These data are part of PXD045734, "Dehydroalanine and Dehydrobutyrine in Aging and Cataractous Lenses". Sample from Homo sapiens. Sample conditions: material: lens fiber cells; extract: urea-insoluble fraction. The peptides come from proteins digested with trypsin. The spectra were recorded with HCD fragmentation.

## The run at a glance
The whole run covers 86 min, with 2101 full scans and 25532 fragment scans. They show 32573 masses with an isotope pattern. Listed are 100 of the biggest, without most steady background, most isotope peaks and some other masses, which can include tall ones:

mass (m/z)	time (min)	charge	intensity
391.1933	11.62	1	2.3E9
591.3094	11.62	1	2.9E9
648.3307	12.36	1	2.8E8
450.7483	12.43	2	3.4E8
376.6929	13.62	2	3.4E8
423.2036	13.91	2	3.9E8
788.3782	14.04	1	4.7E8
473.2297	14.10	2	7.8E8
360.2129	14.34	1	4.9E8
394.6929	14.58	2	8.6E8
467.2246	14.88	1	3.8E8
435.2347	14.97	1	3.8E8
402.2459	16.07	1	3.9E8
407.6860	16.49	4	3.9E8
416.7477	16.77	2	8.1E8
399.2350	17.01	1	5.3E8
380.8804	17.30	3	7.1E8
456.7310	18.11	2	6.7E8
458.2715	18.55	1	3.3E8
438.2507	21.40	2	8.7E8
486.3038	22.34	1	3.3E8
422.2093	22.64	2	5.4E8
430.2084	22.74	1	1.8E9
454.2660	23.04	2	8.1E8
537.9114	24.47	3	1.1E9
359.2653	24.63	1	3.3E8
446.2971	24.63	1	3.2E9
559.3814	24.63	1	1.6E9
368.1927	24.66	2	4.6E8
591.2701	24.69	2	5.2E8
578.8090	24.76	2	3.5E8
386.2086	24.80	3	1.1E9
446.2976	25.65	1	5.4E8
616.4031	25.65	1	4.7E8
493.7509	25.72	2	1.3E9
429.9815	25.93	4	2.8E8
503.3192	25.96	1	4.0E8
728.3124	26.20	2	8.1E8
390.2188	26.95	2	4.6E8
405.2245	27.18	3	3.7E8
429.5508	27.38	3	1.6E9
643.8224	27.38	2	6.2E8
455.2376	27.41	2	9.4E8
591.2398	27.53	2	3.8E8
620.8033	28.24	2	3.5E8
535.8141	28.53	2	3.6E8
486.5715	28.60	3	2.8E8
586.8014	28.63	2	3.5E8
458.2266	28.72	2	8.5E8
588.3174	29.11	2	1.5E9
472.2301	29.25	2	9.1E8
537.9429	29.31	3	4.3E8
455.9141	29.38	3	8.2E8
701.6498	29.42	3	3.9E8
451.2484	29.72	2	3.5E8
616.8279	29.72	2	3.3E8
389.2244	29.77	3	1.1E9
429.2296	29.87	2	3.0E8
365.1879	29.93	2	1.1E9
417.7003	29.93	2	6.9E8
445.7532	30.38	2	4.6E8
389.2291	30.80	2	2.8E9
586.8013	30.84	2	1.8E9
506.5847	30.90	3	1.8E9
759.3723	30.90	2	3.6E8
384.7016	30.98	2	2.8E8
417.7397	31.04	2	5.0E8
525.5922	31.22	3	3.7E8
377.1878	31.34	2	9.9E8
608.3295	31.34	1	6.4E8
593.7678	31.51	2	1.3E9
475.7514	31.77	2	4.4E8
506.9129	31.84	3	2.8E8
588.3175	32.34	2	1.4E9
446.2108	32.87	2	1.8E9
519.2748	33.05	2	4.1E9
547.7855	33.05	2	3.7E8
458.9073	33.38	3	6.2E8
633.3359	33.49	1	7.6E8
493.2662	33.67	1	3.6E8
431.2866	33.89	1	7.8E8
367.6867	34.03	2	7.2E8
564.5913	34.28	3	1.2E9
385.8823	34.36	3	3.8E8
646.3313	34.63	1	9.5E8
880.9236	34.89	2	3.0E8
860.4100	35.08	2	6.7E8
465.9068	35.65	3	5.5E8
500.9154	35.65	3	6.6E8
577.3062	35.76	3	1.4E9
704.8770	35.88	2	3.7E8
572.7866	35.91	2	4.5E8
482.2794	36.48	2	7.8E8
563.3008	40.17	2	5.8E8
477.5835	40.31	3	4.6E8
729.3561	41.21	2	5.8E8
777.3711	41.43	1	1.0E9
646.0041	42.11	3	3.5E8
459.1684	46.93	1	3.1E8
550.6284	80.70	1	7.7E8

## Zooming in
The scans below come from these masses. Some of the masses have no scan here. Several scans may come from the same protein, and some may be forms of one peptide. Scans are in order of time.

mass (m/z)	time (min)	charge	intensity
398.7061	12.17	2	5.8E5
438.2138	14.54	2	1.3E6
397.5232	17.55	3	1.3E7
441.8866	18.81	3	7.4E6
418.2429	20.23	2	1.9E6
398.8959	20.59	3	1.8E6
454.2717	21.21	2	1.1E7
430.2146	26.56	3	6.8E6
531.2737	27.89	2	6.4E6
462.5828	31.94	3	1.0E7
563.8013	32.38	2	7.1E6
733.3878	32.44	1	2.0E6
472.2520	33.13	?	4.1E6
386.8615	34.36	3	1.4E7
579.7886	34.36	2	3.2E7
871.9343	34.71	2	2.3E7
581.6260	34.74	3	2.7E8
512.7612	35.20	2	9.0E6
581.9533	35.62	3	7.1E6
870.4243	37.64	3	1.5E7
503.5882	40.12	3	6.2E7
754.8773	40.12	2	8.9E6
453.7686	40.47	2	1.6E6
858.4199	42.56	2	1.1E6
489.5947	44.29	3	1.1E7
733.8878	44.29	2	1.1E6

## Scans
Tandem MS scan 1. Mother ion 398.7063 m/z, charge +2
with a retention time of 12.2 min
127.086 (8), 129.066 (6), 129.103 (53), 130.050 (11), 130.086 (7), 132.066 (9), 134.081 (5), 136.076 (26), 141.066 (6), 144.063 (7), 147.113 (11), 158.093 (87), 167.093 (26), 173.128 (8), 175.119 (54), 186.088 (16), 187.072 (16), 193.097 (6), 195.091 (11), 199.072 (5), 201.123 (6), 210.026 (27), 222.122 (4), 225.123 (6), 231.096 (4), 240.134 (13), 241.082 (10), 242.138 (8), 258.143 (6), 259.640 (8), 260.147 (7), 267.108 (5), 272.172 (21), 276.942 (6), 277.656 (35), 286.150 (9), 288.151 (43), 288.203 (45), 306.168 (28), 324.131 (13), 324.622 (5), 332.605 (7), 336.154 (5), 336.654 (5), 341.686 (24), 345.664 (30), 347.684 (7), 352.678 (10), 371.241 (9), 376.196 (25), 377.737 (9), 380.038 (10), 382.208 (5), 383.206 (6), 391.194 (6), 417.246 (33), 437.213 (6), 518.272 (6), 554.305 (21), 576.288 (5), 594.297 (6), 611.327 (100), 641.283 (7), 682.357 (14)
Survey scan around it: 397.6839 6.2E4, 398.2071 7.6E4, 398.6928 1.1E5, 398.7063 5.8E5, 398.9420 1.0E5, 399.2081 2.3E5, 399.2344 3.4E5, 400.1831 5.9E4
Matched peaks:
175.119: y1
288.203: y2
417.246: y3
554.305: y4
277.656: y4 2+
611.327: y5
306.168: y5 2+
341.686: y6 2+
186.088: b2
594.297: y5-NH3
158.093: a2
129.066: int(AG)
267.108: int(HE)
324.131: int(GHE)
437.213: int(GHEI)
Proposed peptide: (+57.02)-GAGHEIR
Conf.: fairly high

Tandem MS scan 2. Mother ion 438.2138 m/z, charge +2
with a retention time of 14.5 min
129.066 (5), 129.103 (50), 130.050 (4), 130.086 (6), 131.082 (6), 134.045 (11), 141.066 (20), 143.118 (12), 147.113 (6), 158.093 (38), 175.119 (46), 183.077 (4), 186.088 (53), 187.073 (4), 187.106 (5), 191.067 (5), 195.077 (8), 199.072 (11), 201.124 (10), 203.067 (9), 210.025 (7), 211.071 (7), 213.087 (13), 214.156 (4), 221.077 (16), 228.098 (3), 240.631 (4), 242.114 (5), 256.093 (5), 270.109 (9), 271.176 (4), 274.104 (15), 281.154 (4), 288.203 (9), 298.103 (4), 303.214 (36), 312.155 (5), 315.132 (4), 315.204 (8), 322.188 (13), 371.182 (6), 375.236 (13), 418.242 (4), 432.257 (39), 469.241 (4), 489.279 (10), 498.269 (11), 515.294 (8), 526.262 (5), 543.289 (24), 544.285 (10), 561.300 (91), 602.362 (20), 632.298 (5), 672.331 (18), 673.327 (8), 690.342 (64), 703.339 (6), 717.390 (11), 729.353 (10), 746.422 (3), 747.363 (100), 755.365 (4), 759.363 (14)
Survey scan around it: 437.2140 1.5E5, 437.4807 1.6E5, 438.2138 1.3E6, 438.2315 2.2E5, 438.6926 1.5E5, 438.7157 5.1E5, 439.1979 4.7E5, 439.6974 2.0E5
Matched peaks:
175.119: y1
288.203: y2
375.236: y3
432.257: y4
561.300: y5
281.154: y5 2+
690.342: y6
747.363: y7
129.066: b1
186.088: b2
315.132: b3
271.176: y2-NH3
543.289: y5-H2O
672.331: y6-H2O
729.353: y7-H2O
158.093: a2
187.073: int(GE)
201.124: int(SI)
256.093: int(EGS-H2O)
274.104: int(EGS)
Proposed peptide: (+57.02)-AGEEGSIR
Conf.: fairly high

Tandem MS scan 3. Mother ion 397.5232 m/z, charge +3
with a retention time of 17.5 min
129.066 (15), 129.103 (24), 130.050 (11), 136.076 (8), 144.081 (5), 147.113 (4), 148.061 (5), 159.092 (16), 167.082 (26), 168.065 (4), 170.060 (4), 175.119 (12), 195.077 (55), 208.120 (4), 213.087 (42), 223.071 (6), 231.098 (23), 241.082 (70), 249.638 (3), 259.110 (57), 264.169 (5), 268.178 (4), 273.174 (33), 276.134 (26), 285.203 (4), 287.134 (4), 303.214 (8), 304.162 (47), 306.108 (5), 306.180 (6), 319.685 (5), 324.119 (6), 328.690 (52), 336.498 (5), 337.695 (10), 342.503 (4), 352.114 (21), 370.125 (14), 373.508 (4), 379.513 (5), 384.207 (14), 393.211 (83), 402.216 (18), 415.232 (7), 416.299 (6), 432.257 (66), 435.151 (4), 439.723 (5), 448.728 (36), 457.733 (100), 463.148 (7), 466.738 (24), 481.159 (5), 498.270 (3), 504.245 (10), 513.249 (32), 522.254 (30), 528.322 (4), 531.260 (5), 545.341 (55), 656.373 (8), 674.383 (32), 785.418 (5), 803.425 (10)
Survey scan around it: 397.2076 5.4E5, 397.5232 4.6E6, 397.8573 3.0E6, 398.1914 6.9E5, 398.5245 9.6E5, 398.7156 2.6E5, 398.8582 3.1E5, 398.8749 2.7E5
Matched peaks:
175.119: y1
674.383: y4
337.695: y4 2+
803.425: y5
402.216: y5 2+
466.738: y6 2+
531.260: y7 2+
656.373: y4-H2O
785.418: y5-H2O
393.211: y5-H2O 2+
457.733: y6-H2O 2+
522.254: y7-H2O 2+
241.082: b2-H2O
370.125: b3-H2O
231.098: a2
159.092: immonium W
Proposed peptide: EEEER(+0.98)WRR
Conf.: medium
Runners-up: EEEERWR(+0.98)R (very low)

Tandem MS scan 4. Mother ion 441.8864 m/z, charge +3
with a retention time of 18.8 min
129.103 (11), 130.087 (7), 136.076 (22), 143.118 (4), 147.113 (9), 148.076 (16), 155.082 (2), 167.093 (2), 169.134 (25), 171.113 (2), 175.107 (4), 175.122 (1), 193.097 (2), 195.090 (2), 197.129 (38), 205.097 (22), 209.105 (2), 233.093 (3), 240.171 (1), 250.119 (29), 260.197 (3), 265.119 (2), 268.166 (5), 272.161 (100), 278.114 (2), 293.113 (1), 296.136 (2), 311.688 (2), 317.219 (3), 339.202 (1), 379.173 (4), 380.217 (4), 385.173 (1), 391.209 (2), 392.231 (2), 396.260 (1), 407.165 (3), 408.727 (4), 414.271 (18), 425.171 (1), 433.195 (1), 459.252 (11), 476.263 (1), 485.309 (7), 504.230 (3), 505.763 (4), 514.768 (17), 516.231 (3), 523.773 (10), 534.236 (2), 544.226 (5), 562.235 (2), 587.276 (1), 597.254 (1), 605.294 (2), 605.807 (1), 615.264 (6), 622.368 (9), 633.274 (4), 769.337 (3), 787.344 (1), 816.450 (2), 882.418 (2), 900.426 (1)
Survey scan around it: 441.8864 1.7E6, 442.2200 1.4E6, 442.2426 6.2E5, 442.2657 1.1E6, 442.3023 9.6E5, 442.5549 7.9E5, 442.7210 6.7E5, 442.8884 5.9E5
Matched peaks:
147.113: y1
260.197: y2
317.219: y3
414.271: y4
485.309: y5
622.368: y6
311.688: y6 2+
380.217: y7 2+
816.450: y8
408.727: y8 2+
459.252: y9 2+
523.773: y10 2+
278.114: b2
129.103: y1-H2O
130.087: y1-NH3
396.260: y4-H2O
514.768: y10-H2O 2+
250.119: a2
268.166: int(PGL)
296.136: int(TGH)
339.202: int(APGL)
433.195: int(TGHH)
136.076: immonium Y
Proposed peptide: (+57.02)-GYETGHHAPGLK
Conf.: medium

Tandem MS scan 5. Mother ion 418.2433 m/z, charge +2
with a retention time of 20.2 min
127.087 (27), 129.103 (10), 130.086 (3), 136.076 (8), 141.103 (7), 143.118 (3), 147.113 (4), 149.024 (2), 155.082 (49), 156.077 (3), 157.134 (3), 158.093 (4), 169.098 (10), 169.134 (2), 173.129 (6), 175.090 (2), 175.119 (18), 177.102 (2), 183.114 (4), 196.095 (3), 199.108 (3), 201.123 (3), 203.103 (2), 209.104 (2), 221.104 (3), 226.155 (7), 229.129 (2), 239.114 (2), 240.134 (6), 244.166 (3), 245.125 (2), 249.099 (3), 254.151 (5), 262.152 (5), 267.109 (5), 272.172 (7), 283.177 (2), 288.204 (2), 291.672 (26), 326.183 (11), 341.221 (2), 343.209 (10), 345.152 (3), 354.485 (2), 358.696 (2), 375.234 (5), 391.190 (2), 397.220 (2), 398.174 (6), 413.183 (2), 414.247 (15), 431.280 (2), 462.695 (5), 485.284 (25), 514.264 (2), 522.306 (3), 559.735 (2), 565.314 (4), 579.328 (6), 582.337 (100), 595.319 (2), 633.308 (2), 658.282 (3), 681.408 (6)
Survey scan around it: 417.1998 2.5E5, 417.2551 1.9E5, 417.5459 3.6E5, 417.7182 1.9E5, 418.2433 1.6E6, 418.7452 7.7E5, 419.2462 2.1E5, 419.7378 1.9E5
Matched peaks:
175.119: y1
343.209: y3
414.247: y4
485.284: y5
582.337: y6
291.672: y6 2+
681.408: y7
155.082: b2
254.151: b3
158.093: y1-NH3
229.129: y2-NH3
326.183: y3-NH3
397.220: y4-NH3
565.314: y6-NH3
127.087: a2
226.155: a3
141.103: int(PA-CO)
169.098: int(PA)
240.134: int(PAA)
Proposed peptide: GPVPAAPAR
Conf.: high

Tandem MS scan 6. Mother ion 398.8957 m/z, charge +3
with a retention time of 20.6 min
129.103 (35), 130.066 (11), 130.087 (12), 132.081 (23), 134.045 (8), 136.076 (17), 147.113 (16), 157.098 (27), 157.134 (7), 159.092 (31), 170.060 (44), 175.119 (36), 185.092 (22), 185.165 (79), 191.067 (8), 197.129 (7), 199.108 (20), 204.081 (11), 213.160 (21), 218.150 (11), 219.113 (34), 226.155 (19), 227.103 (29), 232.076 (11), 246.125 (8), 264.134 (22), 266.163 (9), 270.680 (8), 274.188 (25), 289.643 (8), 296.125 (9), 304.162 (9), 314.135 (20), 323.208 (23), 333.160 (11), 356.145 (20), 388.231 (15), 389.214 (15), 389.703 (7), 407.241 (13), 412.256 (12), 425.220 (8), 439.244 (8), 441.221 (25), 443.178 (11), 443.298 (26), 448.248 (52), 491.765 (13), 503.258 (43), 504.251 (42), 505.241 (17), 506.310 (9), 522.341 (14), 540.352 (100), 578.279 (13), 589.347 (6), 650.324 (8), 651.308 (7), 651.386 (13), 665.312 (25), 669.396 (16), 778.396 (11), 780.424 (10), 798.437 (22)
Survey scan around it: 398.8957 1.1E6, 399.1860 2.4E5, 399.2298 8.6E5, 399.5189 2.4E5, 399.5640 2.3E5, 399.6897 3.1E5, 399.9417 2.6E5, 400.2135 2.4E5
Matched peaks:
147.113: y1
218.150: y2
443.298: y4
540.352: y5
270.680: y5 2+
669.396: y6
798.437: y7
448.248: y8 2+
491.765: y9 2+
213.160: b2
129.103: y1-H2O
130.087: y1-NH3
780.424: y7-H2O
439.244: y8-H2O 2+
185.165: a2
296.125: int(SPE-H2O)
314.135: int(SPE)
323.208: int(PPK)
356.145: int(PEQ(+0.98))
443.178: int(SPEQ(+0.98))
Proposed peptide: LVSPEQ(+0.98)PPKAK
Conf.: high

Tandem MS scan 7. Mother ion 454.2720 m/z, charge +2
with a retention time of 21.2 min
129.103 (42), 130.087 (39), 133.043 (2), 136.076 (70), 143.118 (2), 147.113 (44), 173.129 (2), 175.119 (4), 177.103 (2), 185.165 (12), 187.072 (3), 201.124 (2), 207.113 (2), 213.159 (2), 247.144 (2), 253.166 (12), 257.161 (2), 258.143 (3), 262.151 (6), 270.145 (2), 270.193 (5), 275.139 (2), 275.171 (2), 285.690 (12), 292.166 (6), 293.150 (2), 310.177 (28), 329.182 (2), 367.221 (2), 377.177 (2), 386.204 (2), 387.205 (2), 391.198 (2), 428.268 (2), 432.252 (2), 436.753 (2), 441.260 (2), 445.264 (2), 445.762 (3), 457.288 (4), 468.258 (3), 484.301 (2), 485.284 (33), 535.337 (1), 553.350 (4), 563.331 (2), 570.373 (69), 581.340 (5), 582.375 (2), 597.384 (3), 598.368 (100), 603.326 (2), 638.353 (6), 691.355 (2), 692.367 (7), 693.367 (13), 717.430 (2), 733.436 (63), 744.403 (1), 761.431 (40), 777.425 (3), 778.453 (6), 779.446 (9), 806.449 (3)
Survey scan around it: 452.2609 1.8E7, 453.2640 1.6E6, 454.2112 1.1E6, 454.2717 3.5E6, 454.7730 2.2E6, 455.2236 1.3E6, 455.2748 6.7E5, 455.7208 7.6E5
Matched peaks:
147.113: y1
310.177: y2
638.353: y6
270.193: b2
485.284: b5
598.368: b6
761.431: b7
129.103: y1-H2O
130.087: y1-NH3
292.166: y2-H2O
293.150: y2-NH3
777.425: y7-NH3
253.166: b2-NH3
468.258: b5-NH3
744.403: b7-NH3
457.288: a5
570.373: a6
733.436: a7
445.264: p-H2O 2+
445.762: p-NH3 2+
329.182: int(GTGL)
136.076: immonium Y
Proposed peptide: LRGTGLYK
Conf.: high

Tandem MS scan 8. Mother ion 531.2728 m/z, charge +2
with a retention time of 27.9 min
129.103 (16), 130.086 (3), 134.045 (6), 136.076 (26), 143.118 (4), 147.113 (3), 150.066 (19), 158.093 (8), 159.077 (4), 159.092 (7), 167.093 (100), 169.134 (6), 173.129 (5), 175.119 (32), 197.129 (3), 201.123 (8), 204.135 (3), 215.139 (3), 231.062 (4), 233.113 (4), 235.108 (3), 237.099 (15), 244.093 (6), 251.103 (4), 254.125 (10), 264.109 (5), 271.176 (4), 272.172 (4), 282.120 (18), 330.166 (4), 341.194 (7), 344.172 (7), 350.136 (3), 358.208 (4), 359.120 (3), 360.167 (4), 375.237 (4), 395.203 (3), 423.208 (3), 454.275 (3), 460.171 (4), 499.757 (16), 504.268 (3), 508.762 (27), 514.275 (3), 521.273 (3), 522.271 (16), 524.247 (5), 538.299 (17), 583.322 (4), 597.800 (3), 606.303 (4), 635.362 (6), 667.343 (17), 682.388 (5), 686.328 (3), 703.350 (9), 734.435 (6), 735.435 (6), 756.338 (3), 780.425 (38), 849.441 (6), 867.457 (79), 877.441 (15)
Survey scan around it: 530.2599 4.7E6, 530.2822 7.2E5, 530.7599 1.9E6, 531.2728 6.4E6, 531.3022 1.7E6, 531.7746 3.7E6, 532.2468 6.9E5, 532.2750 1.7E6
Matched peaks:
175.119: y1
375.237: y3
538.299: y4
667.343: y5
780.425: y6
867.457: y7
282.120: b2
395.203: b3
524.247: b4
158.093: y1-NH3
271.176: y2-NH3
358.208: y3-NH3
521.273: y4-NH3
849.441: y7-H2O
264.109: b2-H2O
756.338: b6-H2O
167.093: a1
254.125: a2
522.271: p-H2O 2+
173.129: int(SL-CO)
201.123: int(SL)
251.103: int(YS)
330.166: int(SLE)
136.076: immonium Y
Proposed peptide: (+57.02)-HSLEYSLR
Conf.: medium
Runners-up: H(+57.02)SLEYSLR (very low)

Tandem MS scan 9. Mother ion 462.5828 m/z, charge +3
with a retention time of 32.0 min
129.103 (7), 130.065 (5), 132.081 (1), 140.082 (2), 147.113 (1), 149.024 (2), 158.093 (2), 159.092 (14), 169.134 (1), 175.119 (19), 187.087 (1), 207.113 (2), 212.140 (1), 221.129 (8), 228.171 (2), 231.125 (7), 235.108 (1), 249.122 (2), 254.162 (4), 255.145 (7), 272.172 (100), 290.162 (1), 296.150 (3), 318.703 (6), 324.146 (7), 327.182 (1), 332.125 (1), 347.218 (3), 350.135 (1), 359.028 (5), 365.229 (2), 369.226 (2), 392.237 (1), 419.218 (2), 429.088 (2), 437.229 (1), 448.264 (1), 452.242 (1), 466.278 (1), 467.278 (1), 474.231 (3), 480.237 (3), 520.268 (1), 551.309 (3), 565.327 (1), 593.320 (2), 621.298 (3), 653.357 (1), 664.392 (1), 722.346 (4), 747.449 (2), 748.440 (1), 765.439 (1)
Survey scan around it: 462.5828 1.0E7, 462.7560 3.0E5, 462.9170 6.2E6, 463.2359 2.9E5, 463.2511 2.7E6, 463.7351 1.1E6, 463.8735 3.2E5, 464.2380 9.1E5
Matched peaks:
175.119: y1
272.172: y2
474.231: y4
621.298: y5
722.346: y6
228.171: b2
365.229: b3
551.309: b4
664.392: b5
765.439: b6
158.093: y1-NH3
254.162: y2-H2O
255.145: y2-NH3
347.218: b3-H2O
207.113: int(FS-CO)
221.129: int(TF-CO)
235.108: int(FS)
249.122: int(TF)
296.150: int(HW-CO)
324.146: int(HW)
332.125: int(FSD-H2O)
350.135: int(FSD)
437.229: int(HWI)
452.242: int(KHW)
565.327: int(KHWI)
159.092: immonium W
Proposed peptide: VKHWITFSDPR
Conf.: high

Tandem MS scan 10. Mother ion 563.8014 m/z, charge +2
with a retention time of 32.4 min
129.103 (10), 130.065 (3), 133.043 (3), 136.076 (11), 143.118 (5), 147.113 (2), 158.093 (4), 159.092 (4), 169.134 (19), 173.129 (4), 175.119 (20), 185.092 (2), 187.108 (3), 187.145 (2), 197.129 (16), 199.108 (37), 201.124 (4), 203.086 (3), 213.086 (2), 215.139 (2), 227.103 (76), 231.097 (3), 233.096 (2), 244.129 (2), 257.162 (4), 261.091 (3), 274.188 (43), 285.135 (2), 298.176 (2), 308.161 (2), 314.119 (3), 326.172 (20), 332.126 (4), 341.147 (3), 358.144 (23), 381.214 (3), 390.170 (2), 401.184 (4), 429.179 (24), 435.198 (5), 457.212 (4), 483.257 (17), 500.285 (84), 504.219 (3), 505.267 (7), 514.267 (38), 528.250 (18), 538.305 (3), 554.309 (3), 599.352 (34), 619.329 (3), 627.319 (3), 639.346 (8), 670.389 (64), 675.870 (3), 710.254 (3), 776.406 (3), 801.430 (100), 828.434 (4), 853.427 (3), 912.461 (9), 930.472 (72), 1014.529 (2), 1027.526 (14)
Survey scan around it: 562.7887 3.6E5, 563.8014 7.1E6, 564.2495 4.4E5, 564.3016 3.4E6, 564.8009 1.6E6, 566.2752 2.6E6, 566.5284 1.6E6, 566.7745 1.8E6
Matched peaks:
175.119: y1
274.188: y2
500.285: y4
599.352: y5
670.389: y6
801.430: y7
930.472: y8
1027.526: y9
514.267: y9 2+
197.129: b2
326.172: b3
457.212: b4
528.250: b5
627.319: b6
158.093: y1-NH3
257.162: y2-NH3
483.257: y4-NH3
912.461: y8-H2O
505.267: y9-H2O 2+
308.161: b3-H2O
169.134: a2
298.176: a3
199.108: int(PE-CO)
203.086: int(MA)
227.103: int(PE)
233.096: int(EM-CO)
261.091: int(EM)
314.119: int(EMA-H2O)
332.126: int(EMA)
358.144: int(PEM)
429.179: int(PEMA)
Proposed peptide: VPEMAVPEVR
Conf.: high

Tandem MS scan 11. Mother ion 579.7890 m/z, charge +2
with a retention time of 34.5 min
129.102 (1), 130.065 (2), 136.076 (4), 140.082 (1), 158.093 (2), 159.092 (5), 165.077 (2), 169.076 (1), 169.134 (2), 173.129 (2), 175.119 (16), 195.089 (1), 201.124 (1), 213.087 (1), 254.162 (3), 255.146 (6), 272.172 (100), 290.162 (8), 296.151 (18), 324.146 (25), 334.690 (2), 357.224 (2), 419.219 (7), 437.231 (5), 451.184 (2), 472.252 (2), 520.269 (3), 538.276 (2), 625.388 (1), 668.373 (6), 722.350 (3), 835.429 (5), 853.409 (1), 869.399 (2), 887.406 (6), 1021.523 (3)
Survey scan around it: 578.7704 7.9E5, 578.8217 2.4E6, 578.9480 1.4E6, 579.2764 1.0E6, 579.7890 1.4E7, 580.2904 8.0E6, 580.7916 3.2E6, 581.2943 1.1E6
Relative to scan 9, this peptide measures about 227.16 Da lighter. Recurring here: scan 9's y1, y2 and y6. Moved by the same mass: scan 9's b4 to 324.146 (b2 here), b5 to 437.231 (b3 here), b6 to 538.276 (b4 here).
Matched peaks:
175.119: y1
272.172: y2
722.350: y6
835.429: y7
324.146: b2
437.231: b3
538.276: b4
887.406: b7
158.093: y1-NH3
254.162: y2-H2O
255.146: y2-NH3
419.219: b3-H2O
520.269: b4-H2O
869.399: b7-H2O
296.151: a2
213.087: int(DP)
451.184: int(TFSD)
159.092: immonium W
Proposed peptide: HWITFSDPR
Conf.: high

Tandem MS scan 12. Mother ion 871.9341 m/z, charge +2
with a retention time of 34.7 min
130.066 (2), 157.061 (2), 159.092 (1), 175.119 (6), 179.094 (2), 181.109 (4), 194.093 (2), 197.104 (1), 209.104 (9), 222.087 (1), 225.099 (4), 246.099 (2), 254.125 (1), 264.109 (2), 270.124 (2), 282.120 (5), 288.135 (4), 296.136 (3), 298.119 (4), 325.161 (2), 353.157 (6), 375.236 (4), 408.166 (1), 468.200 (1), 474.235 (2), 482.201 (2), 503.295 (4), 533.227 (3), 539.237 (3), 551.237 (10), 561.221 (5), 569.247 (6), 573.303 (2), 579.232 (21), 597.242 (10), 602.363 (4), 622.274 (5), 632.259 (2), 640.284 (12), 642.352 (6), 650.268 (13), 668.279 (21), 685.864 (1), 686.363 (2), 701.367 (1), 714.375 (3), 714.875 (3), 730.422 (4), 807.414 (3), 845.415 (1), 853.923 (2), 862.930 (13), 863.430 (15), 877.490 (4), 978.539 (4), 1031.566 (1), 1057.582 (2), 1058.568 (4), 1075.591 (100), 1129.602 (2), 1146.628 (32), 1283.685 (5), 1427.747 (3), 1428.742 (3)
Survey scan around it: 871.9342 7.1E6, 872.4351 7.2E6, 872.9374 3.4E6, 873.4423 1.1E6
Matched peaks:
175.119: y1
375.236: y3
503.295: y4
602.363: y5
730.422: y6
877.490: y7
978.539: y8
1075.591: y9
1146.628: y10
1283.685: y11
642.352: y11 2+
685.864: y12 2+
1427.747: y13
714.375: y13 2+
807.414: y14 2+
597.242: b5
668.279: b6
1057.582: y9-H2O
1058.568: y9-NH3
1129.602: y10-NH3
298.119: b2-H2O
579.232: b5-H2O
650.268: b6-H2O
288.135: a2
569.247: a5
640.284: a6
862.930: p-H2O 2+
863.430: p-NH3 2+
181.109: int(HA-CO)
197.104: int(SH-CO)
209.104: int(HA)
225.099: int(SH)
264.109: int(GSH-H2O)
282.120: int(GSH)
296.136: int(SHA)
353.157: int(GSHA)
468.200: int(WGSH)
474.235: int(PTFQ)
573.303: int(PTFQV)
701.367: int(PTFQVQ)
159.092: immonium W
686.363: y12 2+ isotope
714.875: y13 2+ isotope
1428.742: y13 isotope
Proposed peptide: EWGSHAPTFQVQSIR
Conf.: high

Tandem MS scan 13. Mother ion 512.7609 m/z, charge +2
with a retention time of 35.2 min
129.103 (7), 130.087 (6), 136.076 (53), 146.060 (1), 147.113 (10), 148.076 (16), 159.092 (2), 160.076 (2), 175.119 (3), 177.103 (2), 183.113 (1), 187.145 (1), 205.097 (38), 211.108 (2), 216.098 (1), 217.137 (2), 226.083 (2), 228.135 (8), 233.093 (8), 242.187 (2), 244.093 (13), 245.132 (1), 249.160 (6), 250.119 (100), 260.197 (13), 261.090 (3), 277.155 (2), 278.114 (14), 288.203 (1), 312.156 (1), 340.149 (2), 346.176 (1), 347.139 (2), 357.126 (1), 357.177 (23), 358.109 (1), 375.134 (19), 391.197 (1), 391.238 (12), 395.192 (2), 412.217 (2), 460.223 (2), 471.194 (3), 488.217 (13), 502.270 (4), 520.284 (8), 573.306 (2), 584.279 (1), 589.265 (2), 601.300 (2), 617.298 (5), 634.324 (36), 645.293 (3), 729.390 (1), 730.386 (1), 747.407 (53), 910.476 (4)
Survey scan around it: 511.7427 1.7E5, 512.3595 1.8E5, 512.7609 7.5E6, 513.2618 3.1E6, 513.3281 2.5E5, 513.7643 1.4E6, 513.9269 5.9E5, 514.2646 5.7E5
Matched peaks:
147.113: y1
260.197: y2
391.238: y3
520.284: y4
634.324: y5
747.407: y6
910.476: y7
278.114: b2
391.197: b3
129.103: y1-H2O
130.087: y1-NH3
242.187: y2-H2O
502.270: y4-H2O
617.298: y5-NH3
730.386: y6-NH3
488.217: b4-NH3
250.119: a2
216.098: int(NE-CO)
217.137: int(ML-CO)
226.083: int(NE-H2O)
228.135: int(IN)
244.093: int(NE)
245.132: int(ML)
249.160: int(YI-CO)
261.090: int(EM)
277.155: int(YI)
357.126: int(NEM-H2O)
357.177: int(INE)
375.134: int(NEM)
136.076: immonium Y
Proposed peptide: (+57.02)-GYINEMLK
Conf.: fairly high

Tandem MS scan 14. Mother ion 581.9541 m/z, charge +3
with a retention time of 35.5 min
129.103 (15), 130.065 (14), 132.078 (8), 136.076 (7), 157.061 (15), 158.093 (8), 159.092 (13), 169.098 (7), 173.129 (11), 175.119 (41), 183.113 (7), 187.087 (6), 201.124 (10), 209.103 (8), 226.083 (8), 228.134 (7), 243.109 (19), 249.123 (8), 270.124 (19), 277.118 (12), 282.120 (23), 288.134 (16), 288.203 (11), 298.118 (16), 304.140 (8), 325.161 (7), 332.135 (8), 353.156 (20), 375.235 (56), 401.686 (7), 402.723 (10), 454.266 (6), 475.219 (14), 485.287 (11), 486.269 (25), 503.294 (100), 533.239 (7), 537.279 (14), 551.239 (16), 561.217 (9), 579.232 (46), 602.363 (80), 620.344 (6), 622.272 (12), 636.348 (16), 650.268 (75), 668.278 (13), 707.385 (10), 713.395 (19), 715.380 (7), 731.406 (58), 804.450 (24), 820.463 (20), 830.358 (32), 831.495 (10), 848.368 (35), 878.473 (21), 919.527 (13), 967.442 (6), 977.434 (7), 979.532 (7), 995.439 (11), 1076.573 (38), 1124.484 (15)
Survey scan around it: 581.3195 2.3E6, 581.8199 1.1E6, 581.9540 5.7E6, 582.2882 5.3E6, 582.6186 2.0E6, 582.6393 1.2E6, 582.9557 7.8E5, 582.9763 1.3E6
Compared with scan 12, this peptide measures about 0.99 Da heavier. Shared peaks include that scan's b6, y1, y3, y4 and y5. Moved by the same mass: scan 12's y6 to 731.406, y7 to 878.473, y9 to 1076.573.
Matched peaks:
175.119: y1
288.203: y2
375.235: y3
503.294: y4
602.363: y5
731.406: y6
878.473: y7
1076.573: y9
668.278: b6
158.093: y1-NH3
485.287: y4-H2O
486.269: y4-NH3
713.395: y6-H2O
298.118: b2-H2O
579.232: b5-H2O
650.268: b6-H2O
848.368: b8-H2O
995.439: b9-H2O
1124.484: b10-H2O
288.134: a2
169.098: int(AP)
173.129: int(SI-CO)
183.113: int(SI-H2O)
201.124: int(SI)
209.103: int(HA)
228.134: int(VQ)
249.123: int(TF)
277.118: int(FQ(+0.98))
282.120: int(GSH)
353.156: int(GSHA)
475.219: int(PTFQ(+0.98))
159.092: immonium W
Proposed peptide: EWGSHAPTFQ(+0.98)VQSIR
Conf.: high

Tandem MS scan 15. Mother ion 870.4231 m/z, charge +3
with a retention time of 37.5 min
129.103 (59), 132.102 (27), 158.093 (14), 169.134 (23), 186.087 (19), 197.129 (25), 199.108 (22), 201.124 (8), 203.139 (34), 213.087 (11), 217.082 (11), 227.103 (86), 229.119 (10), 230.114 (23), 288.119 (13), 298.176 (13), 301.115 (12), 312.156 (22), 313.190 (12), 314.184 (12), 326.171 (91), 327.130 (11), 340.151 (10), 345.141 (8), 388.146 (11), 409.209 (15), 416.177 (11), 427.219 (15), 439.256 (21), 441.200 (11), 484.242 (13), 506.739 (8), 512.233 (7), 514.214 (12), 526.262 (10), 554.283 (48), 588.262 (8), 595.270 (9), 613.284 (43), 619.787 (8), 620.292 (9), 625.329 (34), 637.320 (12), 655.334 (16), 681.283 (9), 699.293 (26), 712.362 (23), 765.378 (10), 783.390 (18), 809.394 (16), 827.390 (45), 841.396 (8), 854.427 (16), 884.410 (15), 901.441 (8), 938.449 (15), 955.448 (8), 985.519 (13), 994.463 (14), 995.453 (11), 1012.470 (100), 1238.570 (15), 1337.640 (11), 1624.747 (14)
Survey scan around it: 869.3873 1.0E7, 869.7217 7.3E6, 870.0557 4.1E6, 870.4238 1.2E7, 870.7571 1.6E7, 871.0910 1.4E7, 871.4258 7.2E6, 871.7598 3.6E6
Matched peaks: none
Proposed peptide: no peptide assigned

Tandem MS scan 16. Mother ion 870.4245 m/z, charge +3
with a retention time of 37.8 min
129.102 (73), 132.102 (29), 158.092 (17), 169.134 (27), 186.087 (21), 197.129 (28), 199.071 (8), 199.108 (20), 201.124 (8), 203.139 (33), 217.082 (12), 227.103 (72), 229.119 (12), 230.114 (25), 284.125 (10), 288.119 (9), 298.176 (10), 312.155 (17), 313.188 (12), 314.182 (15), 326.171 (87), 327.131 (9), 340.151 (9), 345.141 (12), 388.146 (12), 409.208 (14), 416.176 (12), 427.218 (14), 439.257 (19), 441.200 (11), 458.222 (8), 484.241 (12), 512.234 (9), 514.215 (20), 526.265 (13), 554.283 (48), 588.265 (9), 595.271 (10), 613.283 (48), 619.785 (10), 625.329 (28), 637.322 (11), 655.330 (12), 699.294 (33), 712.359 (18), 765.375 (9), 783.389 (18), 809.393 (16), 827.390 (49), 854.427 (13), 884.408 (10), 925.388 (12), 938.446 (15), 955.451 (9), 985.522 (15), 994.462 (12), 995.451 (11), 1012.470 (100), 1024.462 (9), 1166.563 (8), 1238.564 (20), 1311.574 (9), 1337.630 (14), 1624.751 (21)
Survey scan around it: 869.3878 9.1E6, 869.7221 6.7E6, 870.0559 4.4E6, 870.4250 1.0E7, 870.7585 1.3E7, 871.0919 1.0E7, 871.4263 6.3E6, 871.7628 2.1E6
Matched peaks: none
Proposed peptide: unidentified

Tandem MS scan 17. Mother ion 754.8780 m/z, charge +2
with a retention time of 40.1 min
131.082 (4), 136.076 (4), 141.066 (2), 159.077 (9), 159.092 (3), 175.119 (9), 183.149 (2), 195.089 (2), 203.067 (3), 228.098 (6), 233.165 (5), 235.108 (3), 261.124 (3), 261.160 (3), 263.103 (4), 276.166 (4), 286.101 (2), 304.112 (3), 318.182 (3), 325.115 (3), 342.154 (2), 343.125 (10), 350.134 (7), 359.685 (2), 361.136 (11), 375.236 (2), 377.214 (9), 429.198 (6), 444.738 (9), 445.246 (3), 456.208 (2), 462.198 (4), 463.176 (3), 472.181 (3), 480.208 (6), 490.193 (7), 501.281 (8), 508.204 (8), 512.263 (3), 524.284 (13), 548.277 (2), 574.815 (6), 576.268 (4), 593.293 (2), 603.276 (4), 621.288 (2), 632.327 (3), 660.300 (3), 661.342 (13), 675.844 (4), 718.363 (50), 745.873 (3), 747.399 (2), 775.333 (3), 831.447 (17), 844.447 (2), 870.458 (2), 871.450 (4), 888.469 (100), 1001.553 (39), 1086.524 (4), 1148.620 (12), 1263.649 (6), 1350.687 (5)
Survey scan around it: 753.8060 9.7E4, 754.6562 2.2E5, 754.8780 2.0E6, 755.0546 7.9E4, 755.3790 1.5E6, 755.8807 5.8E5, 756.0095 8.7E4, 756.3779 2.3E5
Matched peaks:
175.119: y1
276.166: y2
377.214: y3
524.284: y4
661.342: y5
718.363: y6
831.447: y7
888.469: y8
444.738: y8 2+
1001.553: y9
501.281: y9 2+
1148.620: y10
574.815: y10 2+
1263.649: y11
632.327: y11 2+
1350.687: y12
675.844: y12 2+
159.077: b2
361.136: b4
508.204: b5
621.288: b6
870.458: y8-H2O
871.450: y8-NH3
141.066: b2-H2O
228.098: b3-H2O
343.125: b4-H2O
490.193: b5-H2O
603.276: b6-H2O
660.300: b7-H2O
131.082: a2
480.208: a5
593.293: a6
745.873: p-H2O 2+
195.089: int(GH)
203.067: int(SD)
233.165: int(FL-CO)
235.108: int(DF-CO)
261.160: int(FL)
263.103: int(DF)
286.101: int(TSD-H2O)
304.112: int(TSD)
318.182: int(FLG)
342.154: int(GHF)
350.134: int(SDF)
Proposed peptide: GTSDFLGLGHFTTR
Conf.: high

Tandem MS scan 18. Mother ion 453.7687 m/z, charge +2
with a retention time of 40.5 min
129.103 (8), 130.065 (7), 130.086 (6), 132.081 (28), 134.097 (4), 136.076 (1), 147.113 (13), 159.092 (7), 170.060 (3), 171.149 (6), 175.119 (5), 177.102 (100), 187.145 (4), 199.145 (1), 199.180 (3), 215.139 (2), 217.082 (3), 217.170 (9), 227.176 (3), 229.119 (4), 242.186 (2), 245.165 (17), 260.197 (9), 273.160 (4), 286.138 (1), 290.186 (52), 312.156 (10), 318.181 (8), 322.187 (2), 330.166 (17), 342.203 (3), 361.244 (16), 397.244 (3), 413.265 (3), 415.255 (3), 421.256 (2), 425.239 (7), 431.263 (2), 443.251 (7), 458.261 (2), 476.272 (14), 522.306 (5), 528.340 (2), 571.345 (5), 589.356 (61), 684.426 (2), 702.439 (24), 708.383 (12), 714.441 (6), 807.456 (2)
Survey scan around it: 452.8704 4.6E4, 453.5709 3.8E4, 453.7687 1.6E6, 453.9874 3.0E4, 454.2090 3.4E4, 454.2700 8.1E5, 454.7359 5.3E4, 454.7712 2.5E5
Matched peaks:
147.113: y1
260.197: y2
361.244: y3
476.272: y4
589.356: y5
702.439: y6
318.181: b2
431.263: b3
129.103: y1-H2O
130.086: y1-NH3
242.186: y2-H2O
458.261: y4-H2O
571.345: y5-H2O
684.426: y6-H2O
177.102: a1
290.186: a2
187.145: int(TL-CO)
199.180: int(LL-CO)
215.139: int(TL)
217.082: int(DT)
227.176: int(LL)
229.119: int(LD)
312.156: int(LDT-H2O)
330.166: int(LDT)
342.203: int(LLD)
443.251: int(LLDT)
Proposed peptide: (+57.02)-FLLDTLK
Conf.: low
Runners-up: (+57.02)-FILDTLK (low)

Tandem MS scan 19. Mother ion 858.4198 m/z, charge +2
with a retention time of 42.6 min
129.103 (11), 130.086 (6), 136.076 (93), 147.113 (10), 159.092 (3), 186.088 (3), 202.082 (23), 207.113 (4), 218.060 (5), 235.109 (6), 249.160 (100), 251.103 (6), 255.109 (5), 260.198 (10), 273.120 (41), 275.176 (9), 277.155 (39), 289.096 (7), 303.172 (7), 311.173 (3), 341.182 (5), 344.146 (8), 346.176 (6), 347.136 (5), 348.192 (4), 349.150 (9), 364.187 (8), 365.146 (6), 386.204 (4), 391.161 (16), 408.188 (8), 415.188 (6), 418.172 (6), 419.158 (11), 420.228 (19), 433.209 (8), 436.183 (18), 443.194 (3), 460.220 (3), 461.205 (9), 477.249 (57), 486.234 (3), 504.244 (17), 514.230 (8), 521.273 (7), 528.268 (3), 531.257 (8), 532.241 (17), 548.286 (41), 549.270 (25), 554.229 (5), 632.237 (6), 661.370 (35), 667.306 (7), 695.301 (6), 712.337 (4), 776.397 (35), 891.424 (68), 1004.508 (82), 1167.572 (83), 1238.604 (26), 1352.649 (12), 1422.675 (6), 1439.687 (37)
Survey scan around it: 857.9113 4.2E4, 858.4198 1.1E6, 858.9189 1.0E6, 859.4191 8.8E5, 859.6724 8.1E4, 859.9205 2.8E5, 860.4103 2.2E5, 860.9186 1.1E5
Matched peaks:
147.113: y1
260.198: y2
420.228: y3
477.249: y4
548.286: y5
661.370: y6
776.397: y7
891.424: y8
1004.508: y9
1167.572: y10
1238.604: y11
1352.649: y12
1439.687: y13
277.155: b2
364.187: b3
549.270: b5
712.337: b6
129.103: y1-H2O
130.086: y1-NH3
346.176: b3-H2O
460.220: b4-H2O
461.205: b4-NH3
531.257: b5-H2O
532.241: b5-NH3
695.301: b6-NH3
249.160: a2
521.273: a5
186.088: int(NA)
202.082: int(SN)
207.113: int(AY-CO)
218.060: int(GC(+57.02))
235.109: int(AY)
251.103: int(YS)
255.109: int(SNA-H2O)
273.120: int(SNA)
289.096: int(AGC(+57.02))
344.146: int(LN(+0.98)D)
347.136: int(YSN-H2O)
348.192: int(AYL)
349.150: int(NAY)
365.146: int(YSN)
436.183: int(YSNA)
136.076: immonium Y
Proposed peptide: LYSNAYLN(+0.98)DLAGC(+57.02)IK
Conf.: high

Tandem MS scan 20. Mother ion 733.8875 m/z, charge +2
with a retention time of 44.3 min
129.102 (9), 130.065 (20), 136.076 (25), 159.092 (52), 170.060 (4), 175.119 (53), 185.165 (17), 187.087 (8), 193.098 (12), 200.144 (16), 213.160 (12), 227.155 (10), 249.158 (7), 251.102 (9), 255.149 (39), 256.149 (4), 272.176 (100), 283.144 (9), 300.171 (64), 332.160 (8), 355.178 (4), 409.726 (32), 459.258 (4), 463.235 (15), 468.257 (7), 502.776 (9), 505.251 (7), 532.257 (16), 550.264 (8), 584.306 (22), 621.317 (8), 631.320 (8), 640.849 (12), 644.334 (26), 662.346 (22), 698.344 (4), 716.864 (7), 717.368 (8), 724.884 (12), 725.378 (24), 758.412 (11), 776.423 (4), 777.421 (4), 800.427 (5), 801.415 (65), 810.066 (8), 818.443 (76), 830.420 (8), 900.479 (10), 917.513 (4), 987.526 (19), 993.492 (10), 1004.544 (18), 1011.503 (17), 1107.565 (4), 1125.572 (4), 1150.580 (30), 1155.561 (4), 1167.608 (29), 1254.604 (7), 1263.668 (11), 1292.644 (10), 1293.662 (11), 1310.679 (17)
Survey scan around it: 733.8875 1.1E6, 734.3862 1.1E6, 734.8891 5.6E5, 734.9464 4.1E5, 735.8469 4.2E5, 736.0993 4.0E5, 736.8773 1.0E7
Matched peaks:
175.119: y1
818.443: y6
409.726: y6 2+
917.513: y7
459.258: y7 2+
1004.544: y8
502.776: y8 2+
1167.608: y9
584.306: y9 2+
640.849: y10 2+
300.171: b2
463.235: b3
550.264: b4
801.415: y6-NH3
900.479: y7-NH3
987.526: y8-NH3
1150.580: y9-NH3
1263.668: y10-NH3
532.257: b4-H2O
631.320: b5-H2O
272.176: a2
724.884: p-H2O 2+
725.378: p-NH3 2+
251.102: int(YS)
644.334: int(PWGFR)
136.076: immonium Y
159.092: immonium W
Proposed peptide: WLYSVPWGFRR
Conf.: high

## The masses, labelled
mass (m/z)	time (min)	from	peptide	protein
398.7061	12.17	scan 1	(+57.02)-GAGHEIR	CYRIB
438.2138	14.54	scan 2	(+57.02)-AGEEGSIR	CADM1
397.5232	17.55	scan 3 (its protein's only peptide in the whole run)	EEEER(+0.98)WRR (site uncertain)	FNBP4 (rests on one peptide)
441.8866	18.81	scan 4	(+57.02)-GYETGHHAPGLK (uncertain)	LCTL, if the peptide is right
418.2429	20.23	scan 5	GPVPAAPAR	PRX
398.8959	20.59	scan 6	LVSPEQ(+0.98)PPKAK	EPB41L2
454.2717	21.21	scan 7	LRGTGLYK	LCTL
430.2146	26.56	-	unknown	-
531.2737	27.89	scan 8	(+57.02)-HSLEYSLR (site uncertain)	LSAMP
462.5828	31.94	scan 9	VKHWITFSDPR	LCTL
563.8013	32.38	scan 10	VPEMAVPEVR	PRX
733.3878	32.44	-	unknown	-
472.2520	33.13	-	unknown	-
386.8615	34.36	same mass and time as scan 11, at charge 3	HWITFSDPR	LCTL
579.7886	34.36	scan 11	HWITFSDPR	LCTL
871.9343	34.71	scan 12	EWGSHAPTFQVQSIR	CRYBA4
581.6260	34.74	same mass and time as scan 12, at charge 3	EWGSHAPTFQVQSIR	CRYBA4
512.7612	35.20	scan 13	(+57.02)-GYINEMLK	LCTL
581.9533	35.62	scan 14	EWGSHAPTFQ(+0.98)VQSIR	CRYBA4
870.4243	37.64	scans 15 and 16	unknown	-
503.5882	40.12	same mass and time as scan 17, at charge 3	GTSDFLGLGHFTTR	LCTL
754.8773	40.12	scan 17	GTSDFLGLGHFTTR	LCTL
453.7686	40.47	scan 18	(+57.02)-FLLDTLK (I or L uncertain)	EPHX2 (or a close relative)
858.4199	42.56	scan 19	LYSNAYLN(+0.98)DLAGC(+57.02)IK	ALDH1A1
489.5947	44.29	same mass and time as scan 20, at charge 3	WLYSVPWGFRR	LCTL
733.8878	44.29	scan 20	WLYSVPWGFRR	LCTL

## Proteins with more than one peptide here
- Scans 5 and 10: 2 peptides of Periaxin (PRX, Q9BXM0). These scans cover residues 177-185 and 481-490 of its 1461 residues.
- Scans 7, 9, 11, 13, 17 and 20: 6 peptides of Lactase-like protein (LCTL, Q6UWM7). These scans cover residues 193-203, 221-228, 334-347, 383-393 and 434-441 of its 567 residues. Scan 4 may belong here too.